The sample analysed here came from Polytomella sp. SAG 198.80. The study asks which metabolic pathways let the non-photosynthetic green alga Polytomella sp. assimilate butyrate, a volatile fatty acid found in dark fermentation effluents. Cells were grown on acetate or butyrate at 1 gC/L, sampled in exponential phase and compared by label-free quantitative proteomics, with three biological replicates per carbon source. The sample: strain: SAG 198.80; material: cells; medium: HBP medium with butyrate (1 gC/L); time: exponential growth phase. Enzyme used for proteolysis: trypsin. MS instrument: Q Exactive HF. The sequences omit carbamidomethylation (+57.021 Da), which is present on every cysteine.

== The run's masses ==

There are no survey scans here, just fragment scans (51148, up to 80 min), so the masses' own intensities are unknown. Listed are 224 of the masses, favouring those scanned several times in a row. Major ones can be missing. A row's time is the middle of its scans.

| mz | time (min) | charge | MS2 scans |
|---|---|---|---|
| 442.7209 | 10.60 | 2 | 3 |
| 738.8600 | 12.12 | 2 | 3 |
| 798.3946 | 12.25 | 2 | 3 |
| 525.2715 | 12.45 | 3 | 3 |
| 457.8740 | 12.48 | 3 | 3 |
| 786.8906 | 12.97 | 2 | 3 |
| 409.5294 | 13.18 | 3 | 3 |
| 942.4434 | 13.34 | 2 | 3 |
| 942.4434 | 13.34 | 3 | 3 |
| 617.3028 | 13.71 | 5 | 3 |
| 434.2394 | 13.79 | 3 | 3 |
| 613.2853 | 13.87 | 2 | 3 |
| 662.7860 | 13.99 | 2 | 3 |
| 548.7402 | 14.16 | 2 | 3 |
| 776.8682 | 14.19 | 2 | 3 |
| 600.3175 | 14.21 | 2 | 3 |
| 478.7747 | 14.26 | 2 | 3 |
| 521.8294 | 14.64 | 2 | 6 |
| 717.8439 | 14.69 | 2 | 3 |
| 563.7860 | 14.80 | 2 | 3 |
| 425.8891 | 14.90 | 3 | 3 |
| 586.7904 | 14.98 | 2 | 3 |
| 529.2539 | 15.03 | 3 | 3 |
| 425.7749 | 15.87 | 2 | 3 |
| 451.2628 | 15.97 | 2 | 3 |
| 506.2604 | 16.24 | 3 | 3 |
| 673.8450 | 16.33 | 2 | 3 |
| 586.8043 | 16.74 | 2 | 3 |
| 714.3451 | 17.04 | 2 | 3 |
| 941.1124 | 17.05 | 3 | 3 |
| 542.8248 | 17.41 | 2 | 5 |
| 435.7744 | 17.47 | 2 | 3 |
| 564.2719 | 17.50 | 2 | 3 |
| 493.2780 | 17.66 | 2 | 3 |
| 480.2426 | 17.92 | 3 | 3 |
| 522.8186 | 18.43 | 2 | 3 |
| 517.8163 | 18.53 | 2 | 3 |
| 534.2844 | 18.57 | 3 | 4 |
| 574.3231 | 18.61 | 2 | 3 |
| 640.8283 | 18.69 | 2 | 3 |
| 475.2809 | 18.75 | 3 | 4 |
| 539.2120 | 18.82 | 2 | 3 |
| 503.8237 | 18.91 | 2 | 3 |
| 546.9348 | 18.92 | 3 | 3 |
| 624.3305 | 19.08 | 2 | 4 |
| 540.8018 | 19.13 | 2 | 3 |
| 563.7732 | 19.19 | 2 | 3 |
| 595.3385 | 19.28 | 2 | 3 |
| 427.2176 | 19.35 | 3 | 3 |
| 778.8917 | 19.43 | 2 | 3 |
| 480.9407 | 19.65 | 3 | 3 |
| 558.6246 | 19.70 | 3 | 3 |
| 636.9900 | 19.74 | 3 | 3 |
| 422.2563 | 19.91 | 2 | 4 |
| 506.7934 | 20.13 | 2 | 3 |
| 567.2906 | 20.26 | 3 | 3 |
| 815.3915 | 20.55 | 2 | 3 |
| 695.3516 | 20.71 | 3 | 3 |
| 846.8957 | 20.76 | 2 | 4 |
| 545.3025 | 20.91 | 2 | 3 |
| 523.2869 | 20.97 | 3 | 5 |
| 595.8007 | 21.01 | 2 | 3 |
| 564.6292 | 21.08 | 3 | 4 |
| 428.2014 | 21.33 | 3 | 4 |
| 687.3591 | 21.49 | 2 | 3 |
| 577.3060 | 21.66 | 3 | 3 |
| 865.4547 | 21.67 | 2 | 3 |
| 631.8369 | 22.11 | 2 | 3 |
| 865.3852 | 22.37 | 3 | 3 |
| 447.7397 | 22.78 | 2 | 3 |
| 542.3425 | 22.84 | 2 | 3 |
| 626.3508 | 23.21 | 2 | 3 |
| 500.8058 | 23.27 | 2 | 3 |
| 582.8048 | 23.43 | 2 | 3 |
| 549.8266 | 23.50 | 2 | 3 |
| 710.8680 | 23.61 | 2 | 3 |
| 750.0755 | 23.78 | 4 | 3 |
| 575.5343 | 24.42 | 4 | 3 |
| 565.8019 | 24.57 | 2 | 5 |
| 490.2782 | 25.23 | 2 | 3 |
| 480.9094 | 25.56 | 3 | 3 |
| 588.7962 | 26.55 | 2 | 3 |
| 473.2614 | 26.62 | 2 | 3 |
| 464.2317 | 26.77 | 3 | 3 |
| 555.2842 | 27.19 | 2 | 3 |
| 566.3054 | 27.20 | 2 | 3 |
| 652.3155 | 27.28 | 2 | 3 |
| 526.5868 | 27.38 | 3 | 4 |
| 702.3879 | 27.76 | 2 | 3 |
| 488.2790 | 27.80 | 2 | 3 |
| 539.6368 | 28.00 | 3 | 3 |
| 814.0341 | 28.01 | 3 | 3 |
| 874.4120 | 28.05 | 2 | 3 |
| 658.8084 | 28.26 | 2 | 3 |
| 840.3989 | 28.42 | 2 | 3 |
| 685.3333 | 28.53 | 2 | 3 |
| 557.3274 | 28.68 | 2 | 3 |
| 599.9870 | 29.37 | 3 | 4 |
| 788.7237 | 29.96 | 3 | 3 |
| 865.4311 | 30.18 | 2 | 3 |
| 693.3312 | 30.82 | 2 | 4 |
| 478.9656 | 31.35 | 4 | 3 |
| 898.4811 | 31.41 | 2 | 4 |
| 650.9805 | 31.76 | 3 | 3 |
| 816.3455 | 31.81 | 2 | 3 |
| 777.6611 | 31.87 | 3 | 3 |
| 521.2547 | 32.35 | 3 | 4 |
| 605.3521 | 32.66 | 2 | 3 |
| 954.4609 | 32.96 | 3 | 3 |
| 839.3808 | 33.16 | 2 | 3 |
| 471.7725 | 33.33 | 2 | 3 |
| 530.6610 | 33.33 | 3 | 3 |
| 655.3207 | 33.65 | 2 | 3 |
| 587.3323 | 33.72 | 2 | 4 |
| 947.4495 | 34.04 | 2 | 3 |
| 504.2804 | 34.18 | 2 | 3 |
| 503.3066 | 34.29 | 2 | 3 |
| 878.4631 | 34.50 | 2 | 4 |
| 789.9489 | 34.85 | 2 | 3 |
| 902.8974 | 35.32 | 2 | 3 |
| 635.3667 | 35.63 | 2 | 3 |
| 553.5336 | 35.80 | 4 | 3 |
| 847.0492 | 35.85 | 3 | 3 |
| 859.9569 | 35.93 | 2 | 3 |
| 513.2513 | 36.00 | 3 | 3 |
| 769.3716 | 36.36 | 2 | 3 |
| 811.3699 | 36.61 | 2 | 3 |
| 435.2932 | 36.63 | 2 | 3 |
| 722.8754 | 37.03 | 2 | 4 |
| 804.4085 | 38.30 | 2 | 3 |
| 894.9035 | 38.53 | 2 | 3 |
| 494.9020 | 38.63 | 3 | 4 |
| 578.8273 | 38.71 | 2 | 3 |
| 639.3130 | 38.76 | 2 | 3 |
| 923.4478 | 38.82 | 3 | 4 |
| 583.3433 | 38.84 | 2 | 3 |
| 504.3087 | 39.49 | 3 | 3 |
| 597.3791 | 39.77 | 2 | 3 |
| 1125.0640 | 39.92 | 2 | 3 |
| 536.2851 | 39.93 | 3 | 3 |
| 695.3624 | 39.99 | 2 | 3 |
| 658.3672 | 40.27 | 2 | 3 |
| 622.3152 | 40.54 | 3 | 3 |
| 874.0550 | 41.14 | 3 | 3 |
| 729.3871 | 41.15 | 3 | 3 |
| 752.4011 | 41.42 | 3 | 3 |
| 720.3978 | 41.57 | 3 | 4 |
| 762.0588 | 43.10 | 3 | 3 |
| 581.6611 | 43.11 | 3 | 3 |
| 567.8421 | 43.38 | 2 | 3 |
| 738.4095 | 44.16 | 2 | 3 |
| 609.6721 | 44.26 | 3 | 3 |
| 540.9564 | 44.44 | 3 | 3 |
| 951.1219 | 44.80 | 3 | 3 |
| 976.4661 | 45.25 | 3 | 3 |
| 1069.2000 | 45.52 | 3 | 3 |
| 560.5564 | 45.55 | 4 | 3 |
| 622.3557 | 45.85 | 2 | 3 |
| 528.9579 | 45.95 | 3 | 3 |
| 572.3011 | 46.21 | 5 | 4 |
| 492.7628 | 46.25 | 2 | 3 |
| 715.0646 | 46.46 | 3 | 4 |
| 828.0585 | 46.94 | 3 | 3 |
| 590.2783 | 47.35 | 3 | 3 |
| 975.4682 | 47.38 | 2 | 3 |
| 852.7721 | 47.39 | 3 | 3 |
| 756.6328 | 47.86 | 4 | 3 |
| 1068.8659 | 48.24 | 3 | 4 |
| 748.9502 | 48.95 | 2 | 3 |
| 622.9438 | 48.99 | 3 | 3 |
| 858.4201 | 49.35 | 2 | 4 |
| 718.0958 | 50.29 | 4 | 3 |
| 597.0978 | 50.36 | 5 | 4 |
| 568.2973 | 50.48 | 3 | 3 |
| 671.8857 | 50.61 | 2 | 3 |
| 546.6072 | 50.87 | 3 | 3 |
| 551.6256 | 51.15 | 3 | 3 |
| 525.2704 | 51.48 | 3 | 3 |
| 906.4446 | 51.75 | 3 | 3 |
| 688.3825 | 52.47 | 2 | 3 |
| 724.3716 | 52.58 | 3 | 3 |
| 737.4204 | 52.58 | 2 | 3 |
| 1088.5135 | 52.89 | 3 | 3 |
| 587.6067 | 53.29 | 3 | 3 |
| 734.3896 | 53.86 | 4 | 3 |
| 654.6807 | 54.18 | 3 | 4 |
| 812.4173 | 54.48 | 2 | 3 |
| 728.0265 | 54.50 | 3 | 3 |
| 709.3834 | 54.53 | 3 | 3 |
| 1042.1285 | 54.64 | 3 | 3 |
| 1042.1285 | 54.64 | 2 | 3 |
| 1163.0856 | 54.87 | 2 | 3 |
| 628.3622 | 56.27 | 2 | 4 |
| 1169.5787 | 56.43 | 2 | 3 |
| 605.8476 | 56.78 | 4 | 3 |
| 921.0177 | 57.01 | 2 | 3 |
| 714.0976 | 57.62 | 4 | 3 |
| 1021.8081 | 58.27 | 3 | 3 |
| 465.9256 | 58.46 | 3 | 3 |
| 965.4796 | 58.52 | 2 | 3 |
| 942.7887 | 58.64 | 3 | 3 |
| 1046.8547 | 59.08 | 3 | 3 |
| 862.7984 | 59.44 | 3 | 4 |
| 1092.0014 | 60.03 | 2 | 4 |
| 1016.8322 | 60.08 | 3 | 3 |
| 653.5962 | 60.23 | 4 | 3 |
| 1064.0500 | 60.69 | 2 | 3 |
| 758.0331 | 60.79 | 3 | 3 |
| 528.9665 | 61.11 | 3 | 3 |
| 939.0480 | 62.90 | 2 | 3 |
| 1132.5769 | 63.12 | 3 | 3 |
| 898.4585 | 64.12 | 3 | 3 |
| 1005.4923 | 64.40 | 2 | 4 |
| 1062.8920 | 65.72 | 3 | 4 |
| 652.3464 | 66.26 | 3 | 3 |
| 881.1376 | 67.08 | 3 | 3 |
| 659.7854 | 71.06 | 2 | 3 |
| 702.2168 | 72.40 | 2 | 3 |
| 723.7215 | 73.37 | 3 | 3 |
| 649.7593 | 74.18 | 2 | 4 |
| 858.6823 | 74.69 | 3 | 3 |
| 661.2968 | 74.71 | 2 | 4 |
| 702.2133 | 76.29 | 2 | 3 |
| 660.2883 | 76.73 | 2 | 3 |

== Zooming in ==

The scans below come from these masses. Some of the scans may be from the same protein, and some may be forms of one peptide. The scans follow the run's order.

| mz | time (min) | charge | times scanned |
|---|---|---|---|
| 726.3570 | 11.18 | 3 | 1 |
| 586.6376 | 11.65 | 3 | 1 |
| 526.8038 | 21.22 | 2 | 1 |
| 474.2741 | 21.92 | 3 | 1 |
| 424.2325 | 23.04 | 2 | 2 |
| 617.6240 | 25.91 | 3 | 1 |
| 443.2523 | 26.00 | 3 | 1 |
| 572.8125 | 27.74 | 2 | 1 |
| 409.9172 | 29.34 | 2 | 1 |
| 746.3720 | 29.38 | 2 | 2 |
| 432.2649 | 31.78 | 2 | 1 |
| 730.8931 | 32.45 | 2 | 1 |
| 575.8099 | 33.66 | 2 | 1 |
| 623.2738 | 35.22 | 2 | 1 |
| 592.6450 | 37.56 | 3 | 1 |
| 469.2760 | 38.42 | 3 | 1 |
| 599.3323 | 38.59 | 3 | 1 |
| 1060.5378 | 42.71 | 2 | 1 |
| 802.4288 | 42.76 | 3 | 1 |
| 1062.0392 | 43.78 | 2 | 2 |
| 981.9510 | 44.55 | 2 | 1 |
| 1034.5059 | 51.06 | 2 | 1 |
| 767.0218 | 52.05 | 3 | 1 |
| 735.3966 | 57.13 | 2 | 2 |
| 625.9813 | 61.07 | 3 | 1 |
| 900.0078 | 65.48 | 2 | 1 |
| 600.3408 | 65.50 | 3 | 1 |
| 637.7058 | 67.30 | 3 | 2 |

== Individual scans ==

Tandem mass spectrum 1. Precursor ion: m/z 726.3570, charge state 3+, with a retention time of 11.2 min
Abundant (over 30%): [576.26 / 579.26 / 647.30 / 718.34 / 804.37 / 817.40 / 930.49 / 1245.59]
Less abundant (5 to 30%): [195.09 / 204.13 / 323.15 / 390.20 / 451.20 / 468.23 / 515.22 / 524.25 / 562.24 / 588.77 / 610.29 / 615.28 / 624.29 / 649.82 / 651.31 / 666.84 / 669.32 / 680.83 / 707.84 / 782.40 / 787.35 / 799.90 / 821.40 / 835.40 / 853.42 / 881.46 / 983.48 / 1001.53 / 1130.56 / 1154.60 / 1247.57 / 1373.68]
ID: GHQQQPQKDEALVAAGEGEGK
Confidence: 0.99
Could also be: nothing close
From: threonine--tRNA ligase (PPAR00522_LOCUS19218, A0A7S0VMW3, Polytomella parva)
Annotation: 195.09 (b2) | 204.13 (y2) | 323.15 (b3) | 390.20 (y4) | 451.20 (b4) | 524.25 (b9²⁺) | 562.24 (b5-NH3) | 576.26 (y6) | 579.26 (b5) | 588.77 (b10²⁺) | 615.28 (b11-H2O²⁺) | 624.29 (b11²⁺) | 647.30 (y7) | 669.32 (PQKDEA internal) | 680.83 (b12²⁺) | 718.34 (y8) | 787.35 (b7-NH3) | 799.90 (y16²⁺) | 804.37 (b7) | 817.40 (y9) | 821.40 (b16-NH3²⁺) | 930.49 (y10) | 983.48 (y19-NH3²⁺) | 1001.53 (y11) | 1130.56 (y12) | 1245.59 (y13) | 1247.57 (b11) | 1373.68 (y14)

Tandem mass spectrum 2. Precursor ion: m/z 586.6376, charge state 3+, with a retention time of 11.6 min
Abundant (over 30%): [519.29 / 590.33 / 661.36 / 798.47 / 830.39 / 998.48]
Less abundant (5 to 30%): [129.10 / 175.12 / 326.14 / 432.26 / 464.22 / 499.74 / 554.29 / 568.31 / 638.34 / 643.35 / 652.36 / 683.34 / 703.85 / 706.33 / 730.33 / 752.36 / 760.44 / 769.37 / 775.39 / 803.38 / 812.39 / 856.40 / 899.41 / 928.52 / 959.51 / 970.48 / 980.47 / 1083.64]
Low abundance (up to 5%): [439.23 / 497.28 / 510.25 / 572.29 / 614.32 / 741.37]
ID: VSEEKGEAPAVAASASVR
Confidence: 0.90
Could also be: nothing close
From: W2 domain-containing protein (PPAR00522_LOCUS14831, A0A7S0V4U6, Polytomella parva)
Annotation: 175.12 (y1) | 432.26 (y4) | 464.22 (b9²⁺) | 499.74 (b10²⁺) | 519.29 (y5) | 590.33 (y6) | 643.35 (y7-H2O) | 661.36 (y7) | 812.39 (b8-H2O) | 830.39 (b8) | 928.52 (y10) | 980.47 (b10-H2O) | 998.48 (b10)

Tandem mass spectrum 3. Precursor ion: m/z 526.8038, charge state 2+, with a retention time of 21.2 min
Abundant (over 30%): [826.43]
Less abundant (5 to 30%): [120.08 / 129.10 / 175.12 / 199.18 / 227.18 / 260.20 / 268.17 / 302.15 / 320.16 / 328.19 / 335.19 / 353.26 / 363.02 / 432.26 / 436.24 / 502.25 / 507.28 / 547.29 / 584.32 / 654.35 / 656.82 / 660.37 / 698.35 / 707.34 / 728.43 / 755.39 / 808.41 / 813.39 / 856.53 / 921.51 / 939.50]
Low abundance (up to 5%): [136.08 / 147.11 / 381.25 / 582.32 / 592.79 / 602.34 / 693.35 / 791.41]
ID: LLATFATSTK
Confidence: 0.99
Could also be: nothing close
From: W2 domain-containing protein (PPAR00522_LOCUS14831, A0A7S0V4U6, Polytomella parva)
Annotation: 120.08 (imm. F) | 129.10 (y1-H2O) | 147.11 (y1) | 199.18 (a2) | 227.18 (b2) | 302.15 (ATF-H2O internal) | 320.16 (ATF internal) | 335.19 (y3) | 381.25 (b4-H2O) | 436.24 (y4) | 507.28 (y5) | 654.35 (y6) | 755.39 (y7) | 826.43 (y8) | 921.51 (y9-H2O)

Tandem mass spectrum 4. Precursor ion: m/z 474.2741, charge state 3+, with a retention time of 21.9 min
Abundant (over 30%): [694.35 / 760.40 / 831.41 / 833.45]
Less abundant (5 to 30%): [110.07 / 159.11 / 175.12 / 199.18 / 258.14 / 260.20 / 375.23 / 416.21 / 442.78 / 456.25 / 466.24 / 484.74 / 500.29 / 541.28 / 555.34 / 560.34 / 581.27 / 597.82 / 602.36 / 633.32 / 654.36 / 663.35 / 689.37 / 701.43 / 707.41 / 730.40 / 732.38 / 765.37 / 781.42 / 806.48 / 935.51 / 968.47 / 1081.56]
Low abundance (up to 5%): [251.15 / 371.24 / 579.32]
ID: LLLQHCLPAVTR
Confidence: 0.65
Could also be: nothing close
From: Mitochondrial carrier protein (PPAR00522_LOCUS9728, A0A7S0UWE2, Polytomella parva), if the peptide is right
Annotation: 110.07 (imm. H) | 175.12 (y1) | 199.18 (a2) | 375.23 (y3) | 541.28 (y9²⁺) | 597.82 (y10²⁺) | 654.36 (y11²⁺) | 1081.56 (y9)

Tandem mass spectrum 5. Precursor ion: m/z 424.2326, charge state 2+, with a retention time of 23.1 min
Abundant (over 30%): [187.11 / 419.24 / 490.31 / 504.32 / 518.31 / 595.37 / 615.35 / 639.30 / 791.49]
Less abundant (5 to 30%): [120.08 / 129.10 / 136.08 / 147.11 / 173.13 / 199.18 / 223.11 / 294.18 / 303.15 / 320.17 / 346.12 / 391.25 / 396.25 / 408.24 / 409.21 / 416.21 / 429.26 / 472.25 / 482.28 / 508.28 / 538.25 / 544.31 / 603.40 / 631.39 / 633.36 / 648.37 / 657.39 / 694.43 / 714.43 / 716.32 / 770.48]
ID: DVEPFIK
Confidence: 0.95
Could also be: nothing close
From: W2 domain-containing protein (PPAR00522_LOCUS14831, A0A7S0V4U6, Polytomella parva)
Annotation: 120.08 (imm. F) | 129.10 (y1-H2O) | 147.11 (y1) | 187.11 (a2) | 504.32 (y4) | 615.35 (y5-H2O) | 633.36 (y5) | 714.43 (y6-H2O)

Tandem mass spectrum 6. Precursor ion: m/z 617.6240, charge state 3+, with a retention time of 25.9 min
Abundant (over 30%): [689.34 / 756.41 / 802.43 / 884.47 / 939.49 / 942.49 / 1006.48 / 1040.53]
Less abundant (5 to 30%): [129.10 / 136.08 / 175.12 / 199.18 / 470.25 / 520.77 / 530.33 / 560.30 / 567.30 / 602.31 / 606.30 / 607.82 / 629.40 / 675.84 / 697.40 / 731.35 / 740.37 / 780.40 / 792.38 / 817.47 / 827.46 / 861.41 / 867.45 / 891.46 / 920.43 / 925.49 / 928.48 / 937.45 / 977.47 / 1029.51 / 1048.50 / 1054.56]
ID: NQEEFYTHLEENGLK
Confidence: 0.99
Could also be: nothing close
From: W2 domain-containing protein (PPAR00522_LOCUS14831, A0A7S0V4U6, Polytomella parva)
Annotation: 129.10 (y1-H2O) | 136.08 (imm. Y) | 470.25 (y8²⁺) | 520.77 (y9²⁺) | 560.30 (y5) | 602.31 (y10²⁺) | 675.84 (y11²⁺) | 689.34 (y6) | 731.35 (y12-H2O²⁺) | 740.37 (y12²⁺) | 802.43 (y7) | 939.49 (y8) | 1040.53 (y9)

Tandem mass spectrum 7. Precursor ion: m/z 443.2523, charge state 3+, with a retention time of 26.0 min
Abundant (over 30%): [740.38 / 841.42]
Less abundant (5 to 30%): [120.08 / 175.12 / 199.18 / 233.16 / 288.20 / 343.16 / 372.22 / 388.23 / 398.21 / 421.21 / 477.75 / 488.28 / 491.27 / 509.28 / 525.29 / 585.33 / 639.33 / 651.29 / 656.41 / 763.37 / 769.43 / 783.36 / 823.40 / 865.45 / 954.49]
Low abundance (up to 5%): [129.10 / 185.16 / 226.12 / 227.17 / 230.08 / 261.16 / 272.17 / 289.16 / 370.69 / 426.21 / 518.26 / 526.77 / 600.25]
ID: LLFLTTNHVNR
Confidence: 0.99
Could also be: nothing close
From: Mitochondrial chaperone BCS1-like ATPase lid domain-containing protein (PPAR00522_LOCUS9340, A0A7S0UVA8, Polytomella parva)
Annotation: 120.08 (imm. F) | 175.12 (y1) | 199.18 (a2) | 227.17 (b2) | 233.16 (LF-CO internal) | 261.16 (LF internal) | 289.16 (y2) | 370.69 (y6²⁺) | 388.23 (y3) | 421.21 (y7²⁺) | 477.75 (y8²⁺) | 525.29 (y4) | 639.33 (y5) | 740.38 (y6) | 823.40 (y7-H2O) | 841.42 (y7) | 954.49 (y8)

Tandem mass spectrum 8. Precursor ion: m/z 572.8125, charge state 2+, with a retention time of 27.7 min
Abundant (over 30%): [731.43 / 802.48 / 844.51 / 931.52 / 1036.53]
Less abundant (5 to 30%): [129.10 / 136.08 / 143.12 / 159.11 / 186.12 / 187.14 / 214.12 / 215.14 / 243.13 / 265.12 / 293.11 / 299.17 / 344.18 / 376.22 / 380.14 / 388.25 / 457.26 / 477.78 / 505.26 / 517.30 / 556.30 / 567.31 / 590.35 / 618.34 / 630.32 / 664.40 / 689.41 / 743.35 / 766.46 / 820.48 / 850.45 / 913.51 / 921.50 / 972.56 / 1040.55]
ID: NVEAILEASAK
Confidence: 0.99
Could also be: nothing close
From: W2 domain-containing protein (PPAR00522_LOCUS14831, A0A7S0V4U6, Polytomella parva)
Annotation: 129.10 (y1-H2O) | 186.12 (a2) | 214.12 (b2) | 215.14 (LE-CO internal) | 243.13 (LE internal) | 376.22 (y4) | 505.26 (y5) | 618.34 (y6) | 731.43 (y7) | 913.51 (y9-H2O) | 931.52 (y9)

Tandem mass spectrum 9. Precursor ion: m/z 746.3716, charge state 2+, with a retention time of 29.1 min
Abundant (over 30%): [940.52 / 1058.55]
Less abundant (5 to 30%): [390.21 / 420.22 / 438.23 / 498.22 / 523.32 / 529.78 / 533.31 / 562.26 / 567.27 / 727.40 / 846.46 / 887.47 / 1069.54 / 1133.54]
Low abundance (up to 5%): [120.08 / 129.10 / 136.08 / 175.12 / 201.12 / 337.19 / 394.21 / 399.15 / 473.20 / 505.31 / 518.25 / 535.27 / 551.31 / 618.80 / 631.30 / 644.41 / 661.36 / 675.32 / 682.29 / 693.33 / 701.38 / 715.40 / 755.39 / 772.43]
ID: GVTTPM[+15.9949]DIANEISK
Confidence: 0.60
Could also be: nothing close
From: threonine--tRNA ligase (PPAR00522_LOCUS19218, A0A7S0VMW3, Polytomella parva), if the peptide is right
Annotation: 129.10 (a2) | 438.23 (b5-H2O) | 567.27 (y10²⁺) | 661.36 (y6) | 1133.54 (y10)

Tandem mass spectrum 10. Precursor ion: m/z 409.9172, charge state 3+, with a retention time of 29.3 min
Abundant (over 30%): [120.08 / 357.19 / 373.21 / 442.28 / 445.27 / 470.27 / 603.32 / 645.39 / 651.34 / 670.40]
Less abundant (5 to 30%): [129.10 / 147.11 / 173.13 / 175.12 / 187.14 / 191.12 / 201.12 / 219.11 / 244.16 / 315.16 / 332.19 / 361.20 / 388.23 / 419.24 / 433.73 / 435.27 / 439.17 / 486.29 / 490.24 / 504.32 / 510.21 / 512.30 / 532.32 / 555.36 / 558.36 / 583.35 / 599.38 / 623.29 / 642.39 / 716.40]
ID: RAELLSIINAK
Confidence: 0.99
Could also be: nothing close
From: Large ribosomal subunit protein uL29m (PPAR00522_LOCUS17029, A0A7S0VDR6, Polytomella parva)
Annotation: 129.10 (y1-H2O) | 147.11 (y1) | 201.12 (y2-NH3) | 315.16 (y3-NH3) | 332.19 (y3) | 357.19 (b3) | 442.28 (a4) | 445.27 (y4) | 470.27 (b4) | 532.32 (b10-H2O²⁺) | 555.36 (a5) | 558.36 (y5) | 583.35 (b5) | 645.39 (y6)

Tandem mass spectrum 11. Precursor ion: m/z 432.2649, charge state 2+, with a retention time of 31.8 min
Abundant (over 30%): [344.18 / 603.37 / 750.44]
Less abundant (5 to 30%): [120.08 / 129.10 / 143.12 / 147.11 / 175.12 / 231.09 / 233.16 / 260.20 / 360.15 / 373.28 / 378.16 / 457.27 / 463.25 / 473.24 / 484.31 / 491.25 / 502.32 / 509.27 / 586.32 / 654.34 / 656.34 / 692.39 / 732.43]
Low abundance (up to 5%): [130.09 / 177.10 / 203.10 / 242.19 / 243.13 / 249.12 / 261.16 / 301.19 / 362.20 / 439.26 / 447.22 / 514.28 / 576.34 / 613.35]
ID: IFTELLK
Confidence: 0.99
Could also be: nothing close
From: W2 domain-containing protein (PPAR00522_LOCUS14831, A0A7S0V4U6, Polytomella parva)
Annotation: 120.08 (imm. F) | 129.10 (y1-H2O) | 130.09 (y1-NH3) | 147.11 (y1) | 203.10 (TE-CO internal) | 231.09 (TE internal) | 233.16 (a2) | 242.19 (y2-H2O) | 243.13 (EL internal) | 249.12 (FT internal) | 260.20 (y2) | 261.16 (b2) | 344.18 (TEL internal) | 360.15 (FTE-H2O internal) | 362.20 (b3) | 373.28 (y3) | 378.16 (FTE internal) | 457.27 (TELL internal) | 463.25 (a4) | 473.24 (b4-H2O) | 484.31 (y4-H2O) | 491.25 (b4) | 502.32 (y4) | 586.32 (b5-H2O) | 603.37 (y5) | 732.43 (y6-H2O) | 750.44 (y6)

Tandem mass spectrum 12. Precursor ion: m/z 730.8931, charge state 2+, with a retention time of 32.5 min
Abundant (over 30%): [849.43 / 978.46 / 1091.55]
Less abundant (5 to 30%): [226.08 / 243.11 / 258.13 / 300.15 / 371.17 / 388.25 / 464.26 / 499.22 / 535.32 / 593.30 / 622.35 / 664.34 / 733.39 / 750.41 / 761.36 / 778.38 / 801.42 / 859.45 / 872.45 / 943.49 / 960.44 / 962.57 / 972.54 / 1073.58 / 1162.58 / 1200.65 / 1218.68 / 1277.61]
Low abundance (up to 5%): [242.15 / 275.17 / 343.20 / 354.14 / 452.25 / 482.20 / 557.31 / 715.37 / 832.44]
ID: NQQQIVQSFLQK
Confidence: 0.99
Could also be: nothing close
From: W2 domain-containing protein (PPAR00522_LOCUS14831, A0A7S0V4U6, Polytomella parva)
Annotation: 226.08 (b2-NH3) | 243.11 (b2) | 275.17 (y2) | 354.14 (b3-NH3) | 388.25 (y3) | 482.20 (b4-NH3) | 499.22 (b4) | 535.32 (y4) | 622.35 (y5) | 733.39 (y6-NH3) | 750.41 (y6) | 962.57 (y8) | 1200.65 (y10-H2O) | 1218.68 (y10)
Likely co-fragmented peptide: LADALEANAEAFAR (2+), giving 300.15 (b3) | 464.26 (y4) | 664.34 (y6) | 778.38 (y7) | 978.46 (y9) | 1091.55 (y10) | 1162.58 (y11) | 1277.61 (y12)

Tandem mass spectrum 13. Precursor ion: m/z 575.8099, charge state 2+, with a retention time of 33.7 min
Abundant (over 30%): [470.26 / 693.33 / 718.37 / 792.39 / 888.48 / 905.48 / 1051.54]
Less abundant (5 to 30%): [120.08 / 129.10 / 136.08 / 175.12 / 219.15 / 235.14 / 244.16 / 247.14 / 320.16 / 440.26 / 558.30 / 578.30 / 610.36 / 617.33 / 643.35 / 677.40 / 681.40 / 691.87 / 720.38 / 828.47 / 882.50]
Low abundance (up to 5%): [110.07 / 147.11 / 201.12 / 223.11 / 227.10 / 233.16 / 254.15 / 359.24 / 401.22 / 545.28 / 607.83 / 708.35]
ID: VYGITFPEPK
Confidence: 0.99
Could also be: nothing close
From: threonine--tRNA ligase (PPAR00522_LOCUS19218, A0A7S0VMW3, Polytomella parva)
Annotation: 120.08 (imm. F) | 129.10 (y1-H2O) | 136.08 (imm. Y) | 147.11 (y1) | 227.10 (PE internal) | 235.14 (a2) | 244.16 (y2) | 320.16 (b3) | 470.26 (y4) | 617.33 (y5) | 718.37 (y6) | 888.48 (y8) | 1051.54 (y9)

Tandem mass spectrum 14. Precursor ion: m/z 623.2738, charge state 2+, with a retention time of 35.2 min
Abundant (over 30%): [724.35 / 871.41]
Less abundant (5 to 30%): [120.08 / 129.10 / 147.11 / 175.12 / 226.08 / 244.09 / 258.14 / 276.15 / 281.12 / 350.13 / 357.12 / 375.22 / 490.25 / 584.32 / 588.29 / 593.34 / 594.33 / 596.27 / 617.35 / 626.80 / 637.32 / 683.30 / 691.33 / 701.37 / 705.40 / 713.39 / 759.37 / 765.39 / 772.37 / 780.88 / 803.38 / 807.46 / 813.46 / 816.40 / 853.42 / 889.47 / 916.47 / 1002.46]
ID: ENMFSFDVEK
Confidence: 0.99
Could also be: nothing close
From: threonine--tRNA ligase (PPAR00522_LOCUS19218, A0A7S0VMW3, Polytomella parva)
Annotation: 120.08 (imm. F) | 129.10 (y1-H2O) | 147.11 (y1) | 226.08 (b2-H2O) | 244.09 (b2) | 258.14 (y2-H2O) | 276.15 (y2) | 350.13 (SFD internal) | 357.12 (b3-H2O) | 375.22 (y3) | 490.25 (y4) | 637.32 (y5) | 724.35 (y6) | 871.41 (y7) | 1002.46 (y8)

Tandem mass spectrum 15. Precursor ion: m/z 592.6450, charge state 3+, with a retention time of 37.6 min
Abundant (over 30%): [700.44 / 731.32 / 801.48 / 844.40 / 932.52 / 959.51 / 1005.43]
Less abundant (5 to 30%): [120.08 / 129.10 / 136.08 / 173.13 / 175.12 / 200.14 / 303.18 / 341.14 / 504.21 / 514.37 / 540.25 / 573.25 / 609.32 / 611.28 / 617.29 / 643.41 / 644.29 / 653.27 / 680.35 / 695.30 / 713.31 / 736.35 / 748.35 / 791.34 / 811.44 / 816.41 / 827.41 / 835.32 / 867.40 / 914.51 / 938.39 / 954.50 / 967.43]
ID: KGEEEASIMTGELLLR
Confidence: 0.99
Could also be: nothing close
From: Uridine diphosphate glucose pyrophosphatase NUDT14 (PPAR00522_LOCUS682, A0A7S0UJ76, Polytomella parva)
Annotation: 175.12 (y1) | 514.37 (y4) | 573.25 (b5) | 643.41 (y5) | 644.29 (b6) | 700.44 (y6) | 713.31 (b7-H2O) | 731.32 (b7) | 736.35 (b14-NH3²⁺) | 801.48 (y7) | 816.41 (a8) | 844.40 (b8) | 914.51 (y8-H2O) | 932.52 (y8)

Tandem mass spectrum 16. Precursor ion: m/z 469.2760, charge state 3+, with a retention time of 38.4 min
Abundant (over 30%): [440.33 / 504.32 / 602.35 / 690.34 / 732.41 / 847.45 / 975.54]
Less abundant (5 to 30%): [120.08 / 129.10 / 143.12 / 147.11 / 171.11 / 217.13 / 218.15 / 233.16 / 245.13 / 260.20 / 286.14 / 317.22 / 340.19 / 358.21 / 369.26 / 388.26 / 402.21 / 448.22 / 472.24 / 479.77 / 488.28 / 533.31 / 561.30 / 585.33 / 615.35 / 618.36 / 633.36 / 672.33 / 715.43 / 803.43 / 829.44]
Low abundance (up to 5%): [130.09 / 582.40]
Against scan 5, the neutral mass is about 558.36 Da heavier. Recurring here: that scan's y1, y4 and y5.
ID: AVFLKDVEPFIK
Confidence: 0.99
Could also be: nothing close
From: W2 domain-containing protein (PPAR00522_LOCUS14831, A0A7S0V4U6, Polytomella parva)
Annotation: 120.08 (imm. F) | 129.10 (y1-H2O) | 130.09 (y1-NH3) | 143.12 (a2) | 147.11 (y1) | 171.11 (b2) | 217.13 (PF-CO internal) | 245.13 (PF internal) | 260.20 (y2) | 358.21 (PFI internal) | 472.24 (KDVE internal) | 479.77 (y8-NH3²⁺) | 488.28 (y8²⁺) | 504.32 (y4) | 615.35 (y5-H2O) | 618.36 (y10²⁺) | 633.36 (y5) | 829.44 (y7-H2O) | 847.45 (y7) | 975.54 (y8)
Likely co-fragmented peptide: KGFDLELVDAVAK (3+), giving 218.15 (y2) | 317.22 (y3) | 388.26 (y4) | 448.22 (b4) | 561.30 (b5) | 602.35 (y6) | 690.34 (b6) | 715.43 (y7) | 803.43 (b7)

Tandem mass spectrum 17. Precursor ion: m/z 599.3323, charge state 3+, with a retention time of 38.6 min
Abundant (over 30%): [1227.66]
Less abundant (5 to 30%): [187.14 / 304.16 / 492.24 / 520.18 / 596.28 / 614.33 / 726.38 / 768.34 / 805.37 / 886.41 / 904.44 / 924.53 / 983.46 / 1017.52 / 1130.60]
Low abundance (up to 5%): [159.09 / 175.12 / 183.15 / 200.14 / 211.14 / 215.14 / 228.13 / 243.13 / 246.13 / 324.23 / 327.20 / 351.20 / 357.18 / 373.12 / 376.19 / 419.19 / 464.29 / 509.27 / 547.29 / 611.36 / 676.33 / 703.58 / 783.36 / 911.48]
ID: LENLVPLLVEEKDER
Confidence: 0.99
Could also be: nothing close
From: threonine--tRNA ligase (PPAR00522_LOCUS19218, A0A7S0VMW3, Polytomella parva)
Annotation: 175.12 (y1) | 183.15 (PL-CO internal) | 200.14 (NL-CO internal) | 211.14 (PL internal) | 215.14 (a2) | 228.13 (NL internal) | 243.13 (b2) | 304.16 (y2) | 324.23 (PLL internal) | 327.20 (NLV internal) | 357.18 (b3) | 419.19 (y3) | 509.27 (y8²⁺) | 547.29 (y4) | 614.33 (y10²⁺) | 676.33 (y5) | 805.37 (y6) | 904.44 (y7) | 1017.52 (y8) | 1130.60 (y9) | 1227.66 (y10)
Likely co-fragmented peptide: TIPCDFIGFK (2+), giving 351.20 (y3) | 464.29 (y4) | 611.36 (y5) | 726.38 (y6) | 886.41 (y7) | 983.46 (y8)

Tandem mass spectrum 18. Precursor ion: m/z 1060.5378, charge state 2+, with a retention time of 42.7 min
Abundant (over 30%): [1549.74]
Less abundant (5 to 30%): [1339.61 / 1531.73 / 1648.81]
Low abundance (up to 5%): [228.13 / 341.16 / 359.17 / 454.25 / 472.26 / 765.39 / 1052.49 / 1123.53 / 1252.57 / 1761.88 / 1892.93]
ID: QVMIVPISEASAEYAQEVR
Confidence: 0.99
Could also be: nothing close
From: threonine--tRNA ligase (PPAR00522_LOCUS19218, A0A7S0VMW3, Polytomella parva)
Annotation: 228.13 (b2) | 341.16 (b3-H2O) | 359.17 (b3) | 454.25 (b4-H2O) | 472.26 (b4) | 765.39 (y6) | 1052.49 (y9) | 1123.53 (y10) | 1252.57 (y11) | 1339.61 (y12) | 1531.73 (y14-H2O) | 1549.74 (y14) | 1648.81 (y15) | 1761.88 (y16) | 1892.93 (y17)

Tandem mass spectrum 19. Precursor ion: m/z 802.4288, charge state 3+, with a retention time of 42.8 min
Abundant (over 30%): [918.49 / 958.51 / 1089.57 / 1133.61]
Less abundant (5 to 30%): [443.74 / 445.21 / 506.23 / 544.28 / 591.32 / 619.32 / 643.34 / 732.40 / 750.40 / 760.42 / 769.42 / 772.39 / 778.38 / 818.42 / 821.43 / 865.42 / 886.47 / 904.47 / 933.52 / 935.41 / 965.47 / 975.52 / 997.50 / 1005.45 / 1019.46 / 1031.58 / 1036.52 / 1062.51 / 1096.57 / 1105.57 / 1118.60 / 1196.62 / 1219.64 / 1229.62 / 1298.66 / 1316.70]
ID: PEAHALLATANPTSLPAFEVVEK
Confidence: 0.99
Could also be: nothing close
From: Uncharacterized protein (PPAR00522_LOCUS7130, A0A7S0UW77, Polytomella parva)
Annotation: 443.74 (b9-H2O²⁺) | 445.21 (PAFE internal) | 506.23 (b5) | 544.28 (PAFEV internal) | 591.32 (a6) | 619.32 (b6) | 643.34 (PAFEVV internal) | 732.40 (b7) | 750.40 (y6) | 821.43 (y7) | 886.47 (b9-H2O) | 904.47 (b9) | 918.49 (y8) | 975.52 (b10) | 1031.58 (y9) | 1089.57 (b11) | 1118.60 (y10) | 1219.64 (y11) | 1316.70 (y12)

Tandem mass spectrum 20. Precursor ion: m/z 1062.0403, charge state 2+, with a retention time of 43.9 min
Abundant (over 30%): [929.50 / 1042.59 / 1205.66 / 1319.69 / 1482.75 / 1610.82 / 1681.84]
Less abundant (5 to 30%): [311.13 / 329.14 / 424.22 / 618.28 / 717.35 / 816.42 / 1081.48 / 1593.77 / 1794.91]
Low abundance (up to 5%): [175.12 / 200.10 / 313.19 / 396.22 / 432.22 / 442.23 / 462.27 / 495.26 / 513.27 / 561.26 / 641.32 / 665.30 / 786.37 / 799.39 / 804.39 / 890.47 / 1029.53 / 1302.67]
ID: EAQLAQYNYILVVGEQER
Confidence: 0.99
Could also be: nothing close
From: threonine--tRNA ligase (PPAR00522_LOCUS19218, A0A7S0VMW3, Polytomella parva)
Annotation: 175.12 (y1) | 200.10 (AQ internal) | 311.13 (b3-H2O) | 313.19 (AQL internal) | 329.14 (b3) | 424.22 (b4-H2O) | 432.22 (y3) | 442.23 (b4) | 495.26 (b5-H2O) | 513.27 (b5) | 561.26 (y4) | 618.28 (y5) | 641.32 (b6) | 717.35 (y6) | 786.37 (b7-H2O) | 799.39 (y7-NH3) | 804.39 (b7) | 816.42 (y7) | 929.50 (y8) | 1042.59 (y9) | 1081.48 (b9) | 1205.66 (y10) | 1302.67 (y11-NH3) | 1319.69 (y11) | 1482.75 (y12) | 1593.77 (y13-NH3) | 1610.82 (y13) | 1681.84 (y14) | 1794.91 (y15)

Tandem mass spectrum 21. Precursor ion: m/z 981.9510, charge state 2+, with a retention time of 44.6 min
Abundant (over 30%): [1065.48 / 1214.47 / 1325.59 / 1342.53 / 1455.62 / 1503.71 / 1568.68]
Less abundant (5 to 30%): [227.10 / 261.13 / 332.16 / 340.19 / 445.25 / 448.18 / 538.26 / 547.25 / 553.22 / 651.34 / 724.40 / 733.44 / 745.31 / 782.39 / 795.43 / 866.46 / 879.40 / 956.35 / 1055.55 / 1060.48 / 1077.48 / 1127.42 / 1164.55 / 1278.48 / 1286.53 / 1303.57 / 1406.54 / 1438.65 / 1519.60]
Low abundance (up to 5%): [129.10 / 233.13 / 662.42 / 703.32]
ID: VDFNALNEYDMINNYK
Confidence: 0.90
Could also be: nothing close
From: Uncharacterized protein (PPAR00522_LOCUS19758, A0A6U0YMX1, Polytomella parva)
Annotation: 129.10 (y1-H2O) | 538.26 (y4) | 547.25 (b5) | 651.34 (y5) | 782.39 (y6) | 879.40 (y7-H2O) | 1060.48 (y8) | 1286.53 (y10-NH3) | 1303.57 (y10)
Likely co-fragmented peptide: AGIKPQEAAGGDDDIPELVGENFEEAAKA (3+), giving 724.40 (b7) | 795.43 (b8) | 1164.55 (y11) | 1325.59 (b14)

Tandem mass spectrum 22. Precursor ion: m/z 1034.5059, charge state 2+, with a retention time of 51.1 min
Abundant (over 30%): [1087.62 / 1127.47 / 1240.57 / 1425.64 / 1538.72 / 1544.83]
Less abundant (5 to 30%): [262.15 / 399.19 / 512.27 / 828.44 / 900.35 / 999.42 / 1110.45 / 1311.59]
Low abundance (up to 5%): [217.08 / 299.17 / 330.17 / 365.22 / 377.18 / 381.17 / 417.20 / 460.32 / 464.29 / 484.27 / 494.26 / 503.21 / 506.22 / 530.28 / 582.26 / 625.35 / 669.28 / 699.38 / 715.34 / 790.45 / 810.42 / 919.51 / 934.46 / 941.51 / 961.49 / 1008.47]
ID: SELSLINAIQVACYEDSR
Confidence: 0.99
Could also be: nothing close
From: W2 domain-containing protein (PPAR00522_LOCUS14831, A0A7S0V4U6, Polytomella parva)
Annotation: 217.08 (b2) | 262.15 (y2) | 299.17 (INA internal) | 330.17 (b3) | 377.18 (y3) | 399.19 (b4-H2O) | 417.20 (b4) | 506.22 (y4) | 512.27 (b5-H2O) | 530.28 (b5) | 625.35 (b6-H2O) | 669.28 (y5) | 828.44 (b8) | 900.35 (y7) | 999.42 (y8) | 1110.45 (y9-NH3) | 1127.47 (y9) | 1240.57 (y10) | 1311.59 (y11) | 1425.64 (y12) | 1538.72 (y13)

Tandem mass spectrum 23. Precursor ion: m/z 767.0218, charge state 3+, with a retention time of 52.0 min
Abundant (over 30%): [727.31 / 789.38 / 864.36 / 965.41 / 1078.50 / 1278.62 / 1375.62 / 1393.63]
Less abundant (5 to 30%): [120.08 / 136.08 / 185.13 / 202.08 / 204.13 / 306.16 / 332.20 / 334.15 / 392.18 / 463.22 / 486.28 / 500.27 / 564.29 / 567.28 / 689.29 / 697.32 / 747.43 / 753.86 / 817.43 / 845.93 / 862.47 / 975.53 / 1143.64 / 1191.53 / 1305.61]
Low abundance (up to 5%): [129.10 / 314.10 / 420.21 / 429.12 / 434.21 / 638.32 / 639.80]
ID: NSEDYLAIDSLLTHCFTDGK
Confidence: 0.99
Could also be: nothing close
From: Uncharacterized protein (PPAR00522_LOCUS7130, A0A7S0UW77, Polytomella parva)
Annotation: 120.08 (imm. F) | 129.10 (y1-H2O) | 136.08 (imm. Y) | 185.13 (LA internal) | 202.08 (b2) | 204.13 (y2) | 314.10 (b3-NH3) | 392.18 (DYL internal) | 420.21 (y4) | 429.12 (b4-NH3) | 463.22 (DYLA internal) | 567.28 (y5) | 697.32 (y12²⁺) | 727.31 (y6) | 753.86 (y13²⁺) | 789.38 (y14²⁺) | 845.93 (y15²⁺) | 864.36 (y7) | 965.41 (y8) | 1078.50 (y9) | 1278.62 (y11) | 1375.62 (y12-H2O) | 1393.63 (y12)

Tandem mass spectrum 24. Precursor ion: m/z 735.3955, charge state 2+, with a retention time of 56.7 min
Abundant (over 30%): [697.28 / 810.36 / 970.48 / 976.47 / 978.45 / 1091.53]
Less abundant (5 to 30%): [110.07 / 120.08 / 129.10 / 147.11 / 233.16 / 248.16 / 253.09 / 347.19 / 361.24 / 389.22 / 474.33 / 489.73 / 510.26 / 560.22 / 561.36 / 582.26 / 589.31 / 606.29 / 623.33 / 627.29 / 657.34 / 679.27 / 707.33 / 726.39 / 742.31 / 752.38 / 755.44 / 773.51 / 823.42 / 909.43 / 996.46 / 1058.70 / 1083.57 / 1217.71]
ID: HDSLEDLVSILTK
Confidence: 0.99
Could also be: nothing close
From: W2 domain-containing protein (PPAR00522_LOCUS14831, A0A7S0V4U6, Polytomella parva)
Annotation: 110.07 (imm. H) | 129.10 (y1-H2O) | 147.11 (y1) | 248.16 (y2) | 253.09 (b2) | 361.24 (y3) | 474.33 (y4) | 489.73 (b9-H2O²⁺) | 561.36 (y5) | 582.26 (b5) | 679.27 (b6-H2O) | 697.28 (b6) | 726.39 (p-H2O²⁺) | 773.51 (y7) | 810.36 (b7) | 909.43 (b8) | 978.45 (b9-H2O) | 996.46 (b9) | 1091.53 (b10-H2O) | 1217.71 (y11)

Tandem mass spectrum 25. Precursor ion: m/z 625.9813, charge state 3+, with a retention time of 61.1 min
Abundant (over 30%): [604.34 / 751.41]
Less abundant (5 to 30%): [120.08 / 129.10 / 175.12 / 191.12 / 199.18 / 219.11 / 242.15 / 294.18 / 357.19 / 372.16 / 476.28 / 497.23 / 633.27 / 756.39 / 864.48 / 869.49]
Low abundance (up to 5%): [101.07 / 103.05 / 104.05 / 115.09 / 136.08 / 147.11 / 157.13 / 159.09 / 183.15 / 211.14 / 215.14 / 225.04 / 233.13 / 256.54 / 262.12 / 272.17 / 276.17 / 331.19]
ID: ELM[+15.9949]TPYFNLFQSLTR
Confidence: 0.90
Could also be: nothing close
From: W2 domain-containing protein (PPAR00522_LOCUS14831, A0A7S0V4U6, Polytomella parva)
Annotation: 101.07 (imm. Q) | 104.05 (imm. M) | 120.08 (imm. F) | 136.08 (imm. Y) | 175.12 (y1) | 215.14 (a2) | 262.12 (FN internal) | 276.17 (y2) | 372.16 (b3-H2O) | 476.28 (y4) | 604.34 (y5) | 751.41 (y6) | 864.48 (y7)

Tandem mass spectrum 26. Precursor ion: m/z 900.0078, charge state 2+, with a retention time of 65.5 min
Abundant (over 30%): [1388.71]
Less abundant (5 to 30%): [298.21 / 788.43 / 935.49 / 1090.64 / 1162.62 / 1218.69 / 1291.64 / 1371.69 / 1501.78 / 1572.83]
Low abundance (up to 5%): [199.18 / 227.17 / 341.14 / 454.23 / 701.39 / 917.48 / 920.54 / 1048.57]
ID: IIALPENIFSALLNDR
Confidence: 0.99
Could also be: nothing close
From: W2 domain-containing protein (PPAR00522_LOCUS14831, A0A7S0V4U6, Polytomella parva)
Annotation: 199.18 (a2) | 227.17 (b2) | 298.21 (b3) | 341.14 (PEN internal) | 454.23 (LPEN internal) | 701.39 (y6) | 788.43 (y7) | 917.48 (y8-H2O) | 935.49 (y8) | 1048.57 (y9) | 1162.62 (y10) | 1291.64 (y11) | 1371.69 (y12-NH3) | 1388.71 (y12) | 1501.78 (y13) | 1572.83 (y14)

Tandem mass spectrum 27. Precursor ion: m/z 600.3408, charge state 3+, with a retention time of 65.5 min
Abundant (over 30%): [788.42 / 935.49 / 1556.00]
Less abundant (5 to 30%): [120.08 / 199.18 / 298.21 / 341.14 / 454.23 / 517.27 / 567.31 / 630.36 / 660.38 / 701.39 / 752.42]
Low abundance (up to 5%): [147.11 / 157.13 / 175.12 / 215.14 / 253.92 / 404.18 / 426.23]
Same neutral mass as scan 26, at another charge and at about the same time. Recurring here: scan 26's b3, y6, y7 and y8.
ID: IIALPENIFSALLNDR
Confidence: 0.99
Could also be: nothing close
From: W2 domain-containing protein (PPAR00522_LOCUS14831, A0A7S0V4U6, Polytomella parva)
Annotation: 120.08 (imm. F) | 175.12 (y1) | 199.18 (a2) | 298.21 (b3) | 341.14 (PEN internal) | 404.18 (y3) | 454.23 (LPEN internal) | 517.27 (y4) | 630.36 (y5) | 701.39 (y6) | 788.42 (y7) | 935.49 (y8)

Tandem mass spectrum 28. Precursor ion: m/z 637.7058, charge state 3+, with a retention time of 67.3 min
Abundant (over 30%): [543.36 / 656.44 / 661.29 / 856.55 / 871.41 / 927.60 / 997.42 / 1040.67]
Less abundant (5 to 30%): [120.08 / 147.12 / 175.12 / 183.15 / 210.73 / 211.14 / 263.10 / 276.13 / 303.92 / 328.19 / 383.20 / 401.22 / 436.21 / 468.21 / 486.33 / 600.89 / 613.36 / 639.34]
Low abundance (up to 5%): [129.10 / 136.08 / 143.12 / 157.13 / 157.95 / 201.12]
ID: FQAGEQPLLASLLGVVLR
Confidence: 0.99
Could also be: nothing close
From: Pentacotripeptide-repeat region of PRORP domain-containing protein (PPAR00522_LOCUS437, A0A7S0UNA9, Polytomella parva)
Annotation: 120.08 (imm. F) | 175.12 (y1) | 183.15 (PL-CO internal) | 201.12 (SL internal) | 211.14 (PL internal) | 276.13 (b2) | 486.33 (y4) | 543.36 (y5) | 656.44 (y6) | 661.29 (b6) | 856.55 (y8) | 871.41 (b8) | 927.60 (y9) | 1040.67 (y10)

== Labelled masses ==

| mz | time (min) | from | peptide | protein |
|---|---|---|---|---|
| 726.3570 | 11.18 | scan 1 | GHQQQPQKDEALVAAGEGEGK | threonine--tRNA ligase (A0A7S0VMW3) |
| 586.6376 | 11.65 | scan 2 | VSEEKGEAPAVAASASVR | W2 domain-containing protein (A0A7S0V4U6) |
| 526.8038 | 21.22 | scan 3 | LLATFATSTK | W2 domain-containing protein (A0A7S0V4U6) |
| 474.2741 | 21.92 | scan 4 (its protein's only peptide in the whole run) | LLLQHCLPAVTR (uncertain) | Mitochondrial carrier protein (A0A7S0UWE2), if the peptide is right (rests on one peptide) |
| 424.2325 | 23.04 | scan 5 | DVEPFIK | W2 domain-containing protein (A0A7S0V4U6) |
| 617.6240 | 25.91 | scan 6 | NQEEFYTHLEENGLK | W2 domain-containing protein (A0A7S0V4U6) |
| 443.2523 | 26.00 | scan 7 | LLFLTTNHVNR | Mitochondrial chaperone BCS1-like ATPase lid domain-containing protein (A0A7S0UVA8) |
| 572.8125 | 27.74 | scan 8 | NVEAILEASAK | W2 domain-containing protein (A0A7S0V4U6) |
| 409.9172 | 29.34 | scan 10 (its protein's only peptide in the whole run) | RAELLSIINAK | Large ribosomal subunit protein uL29m (A0A7S0VDR6) (rests on one peptide) |
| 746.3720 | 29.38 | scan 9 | GVTTPM[+15.9949]DIANEISK (uncertain) | threonine--tRNA ligase (A0A7S0VMW3), if the peptide is right |
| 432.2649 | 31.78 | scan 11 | IFTELLK | W2 domain-containing protein (A0A7S0V4U6) |
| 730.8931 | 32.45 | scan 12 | NQQQIVQSFLQK | W2 domain-containing protein (A0A7S0V4U6) |
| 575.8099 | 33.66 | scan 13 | VYGITFPEPK | threonine--tRNA ligase (A0A7S0VMW3) |
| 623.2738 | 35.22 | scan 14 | ENMFSFDVEK | threonine--tRNA ligase (A0A7S0VMW3) |
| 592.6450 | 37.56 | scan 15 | KGEEEASIMTGELLLR | Uridine diphosphate glucose pyrophosphatase NUDT14 (A0A7S0UJ76) |
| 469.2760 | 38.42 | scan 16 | AVFLKDVEPFIK | W2 domain-containing protein (A0A7S0V4U6) |
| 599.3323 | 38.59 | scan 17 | LENLVPLLVEEKDER | threonine--tRNA ligase (A0A7S0VMW3) |
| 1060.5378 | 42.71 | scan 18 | QVMIVPISEASAEYAQEVR | threonine--tRNA ligase (A0A7S0VMW3) |
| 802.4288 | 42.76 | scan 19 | PEAHALLATANPTSLPAFEVVEK | Uncharacterized protein (A0A7S0UW77) |
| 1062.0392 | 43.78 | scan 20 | EAQLAQYNYILVVGEQER | threonine--tRNA ligase (A0A7S0VMW3) |
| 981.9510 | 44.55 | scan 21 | VDFNALNEYDMINNYK | Uncharacterized protein (A0A6U0YMX1) |
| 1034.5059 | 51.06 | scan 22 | SELSLINAIQVACYEDSR | W2 domain-containing protein (A0A7S0V4U6) |
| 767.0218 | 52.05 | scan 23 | NSEDYLAIDSLLTHCFTDGK | Uncharacterized protein (A0A7S0UW77) |
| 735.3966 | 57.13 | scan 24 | HDSLEDLVSILTK | W2 domain-containing protein (A0A7S0V4U6) |
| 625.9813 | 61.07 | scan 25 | ELM[+15.9949]TPYFNLFQSLTR | W2 domain-containing protein (A0A7S0V4U6) |
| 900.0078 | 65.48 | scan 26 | IIALPENIFSALLNDR | W2 domain-containing protein (A0A7S0V4U6) |
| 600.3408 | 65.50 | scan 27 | IIALPENIFSALLNDR | W2 domain-containing protein (A0A7S0V4U6) |
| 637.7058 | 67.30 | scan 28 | FQAGEQPLLASLLGVVLR | Pentacotripeptide-repeat region of PRORP domain-containing protein (A0A7S0UNA9) |

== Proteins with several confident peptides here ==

- Scans 1, 13, 14, 17, 18 and 20: 6 peptides of threonine--tRNA ligase (PPAR00522_LOCUS19218, A0A7S0VMW3, Polytomella parva). These scans cover residues 287-296, 384-393, 609-627, 652-669, 689-703 and 713-733 of its 747 residues. Scan 9 may belong here too.
- Scans 2, 3, 5, 6, 8, 11, 12, 16, 22, 24, 25, 26 and 27: 12 peptides of W2 domain-containing protein (PPAR00522_LOCUS14831, A0A7S0V4U6, Polytomella parva). These scans cover residues 50-60, 122-154, 197-212, 233-245, 262-276, 349-360, 367-394, 398-404 and 431-442 of its 455 residues.
- Scans 19 and 23: 2 peptides of Uncharacterized protein (PPAR00522_LOCUS7130, A0A7S0UW77, Polytomella parva). These scans cover residues 2-24 and 47-66 of its 196 residues.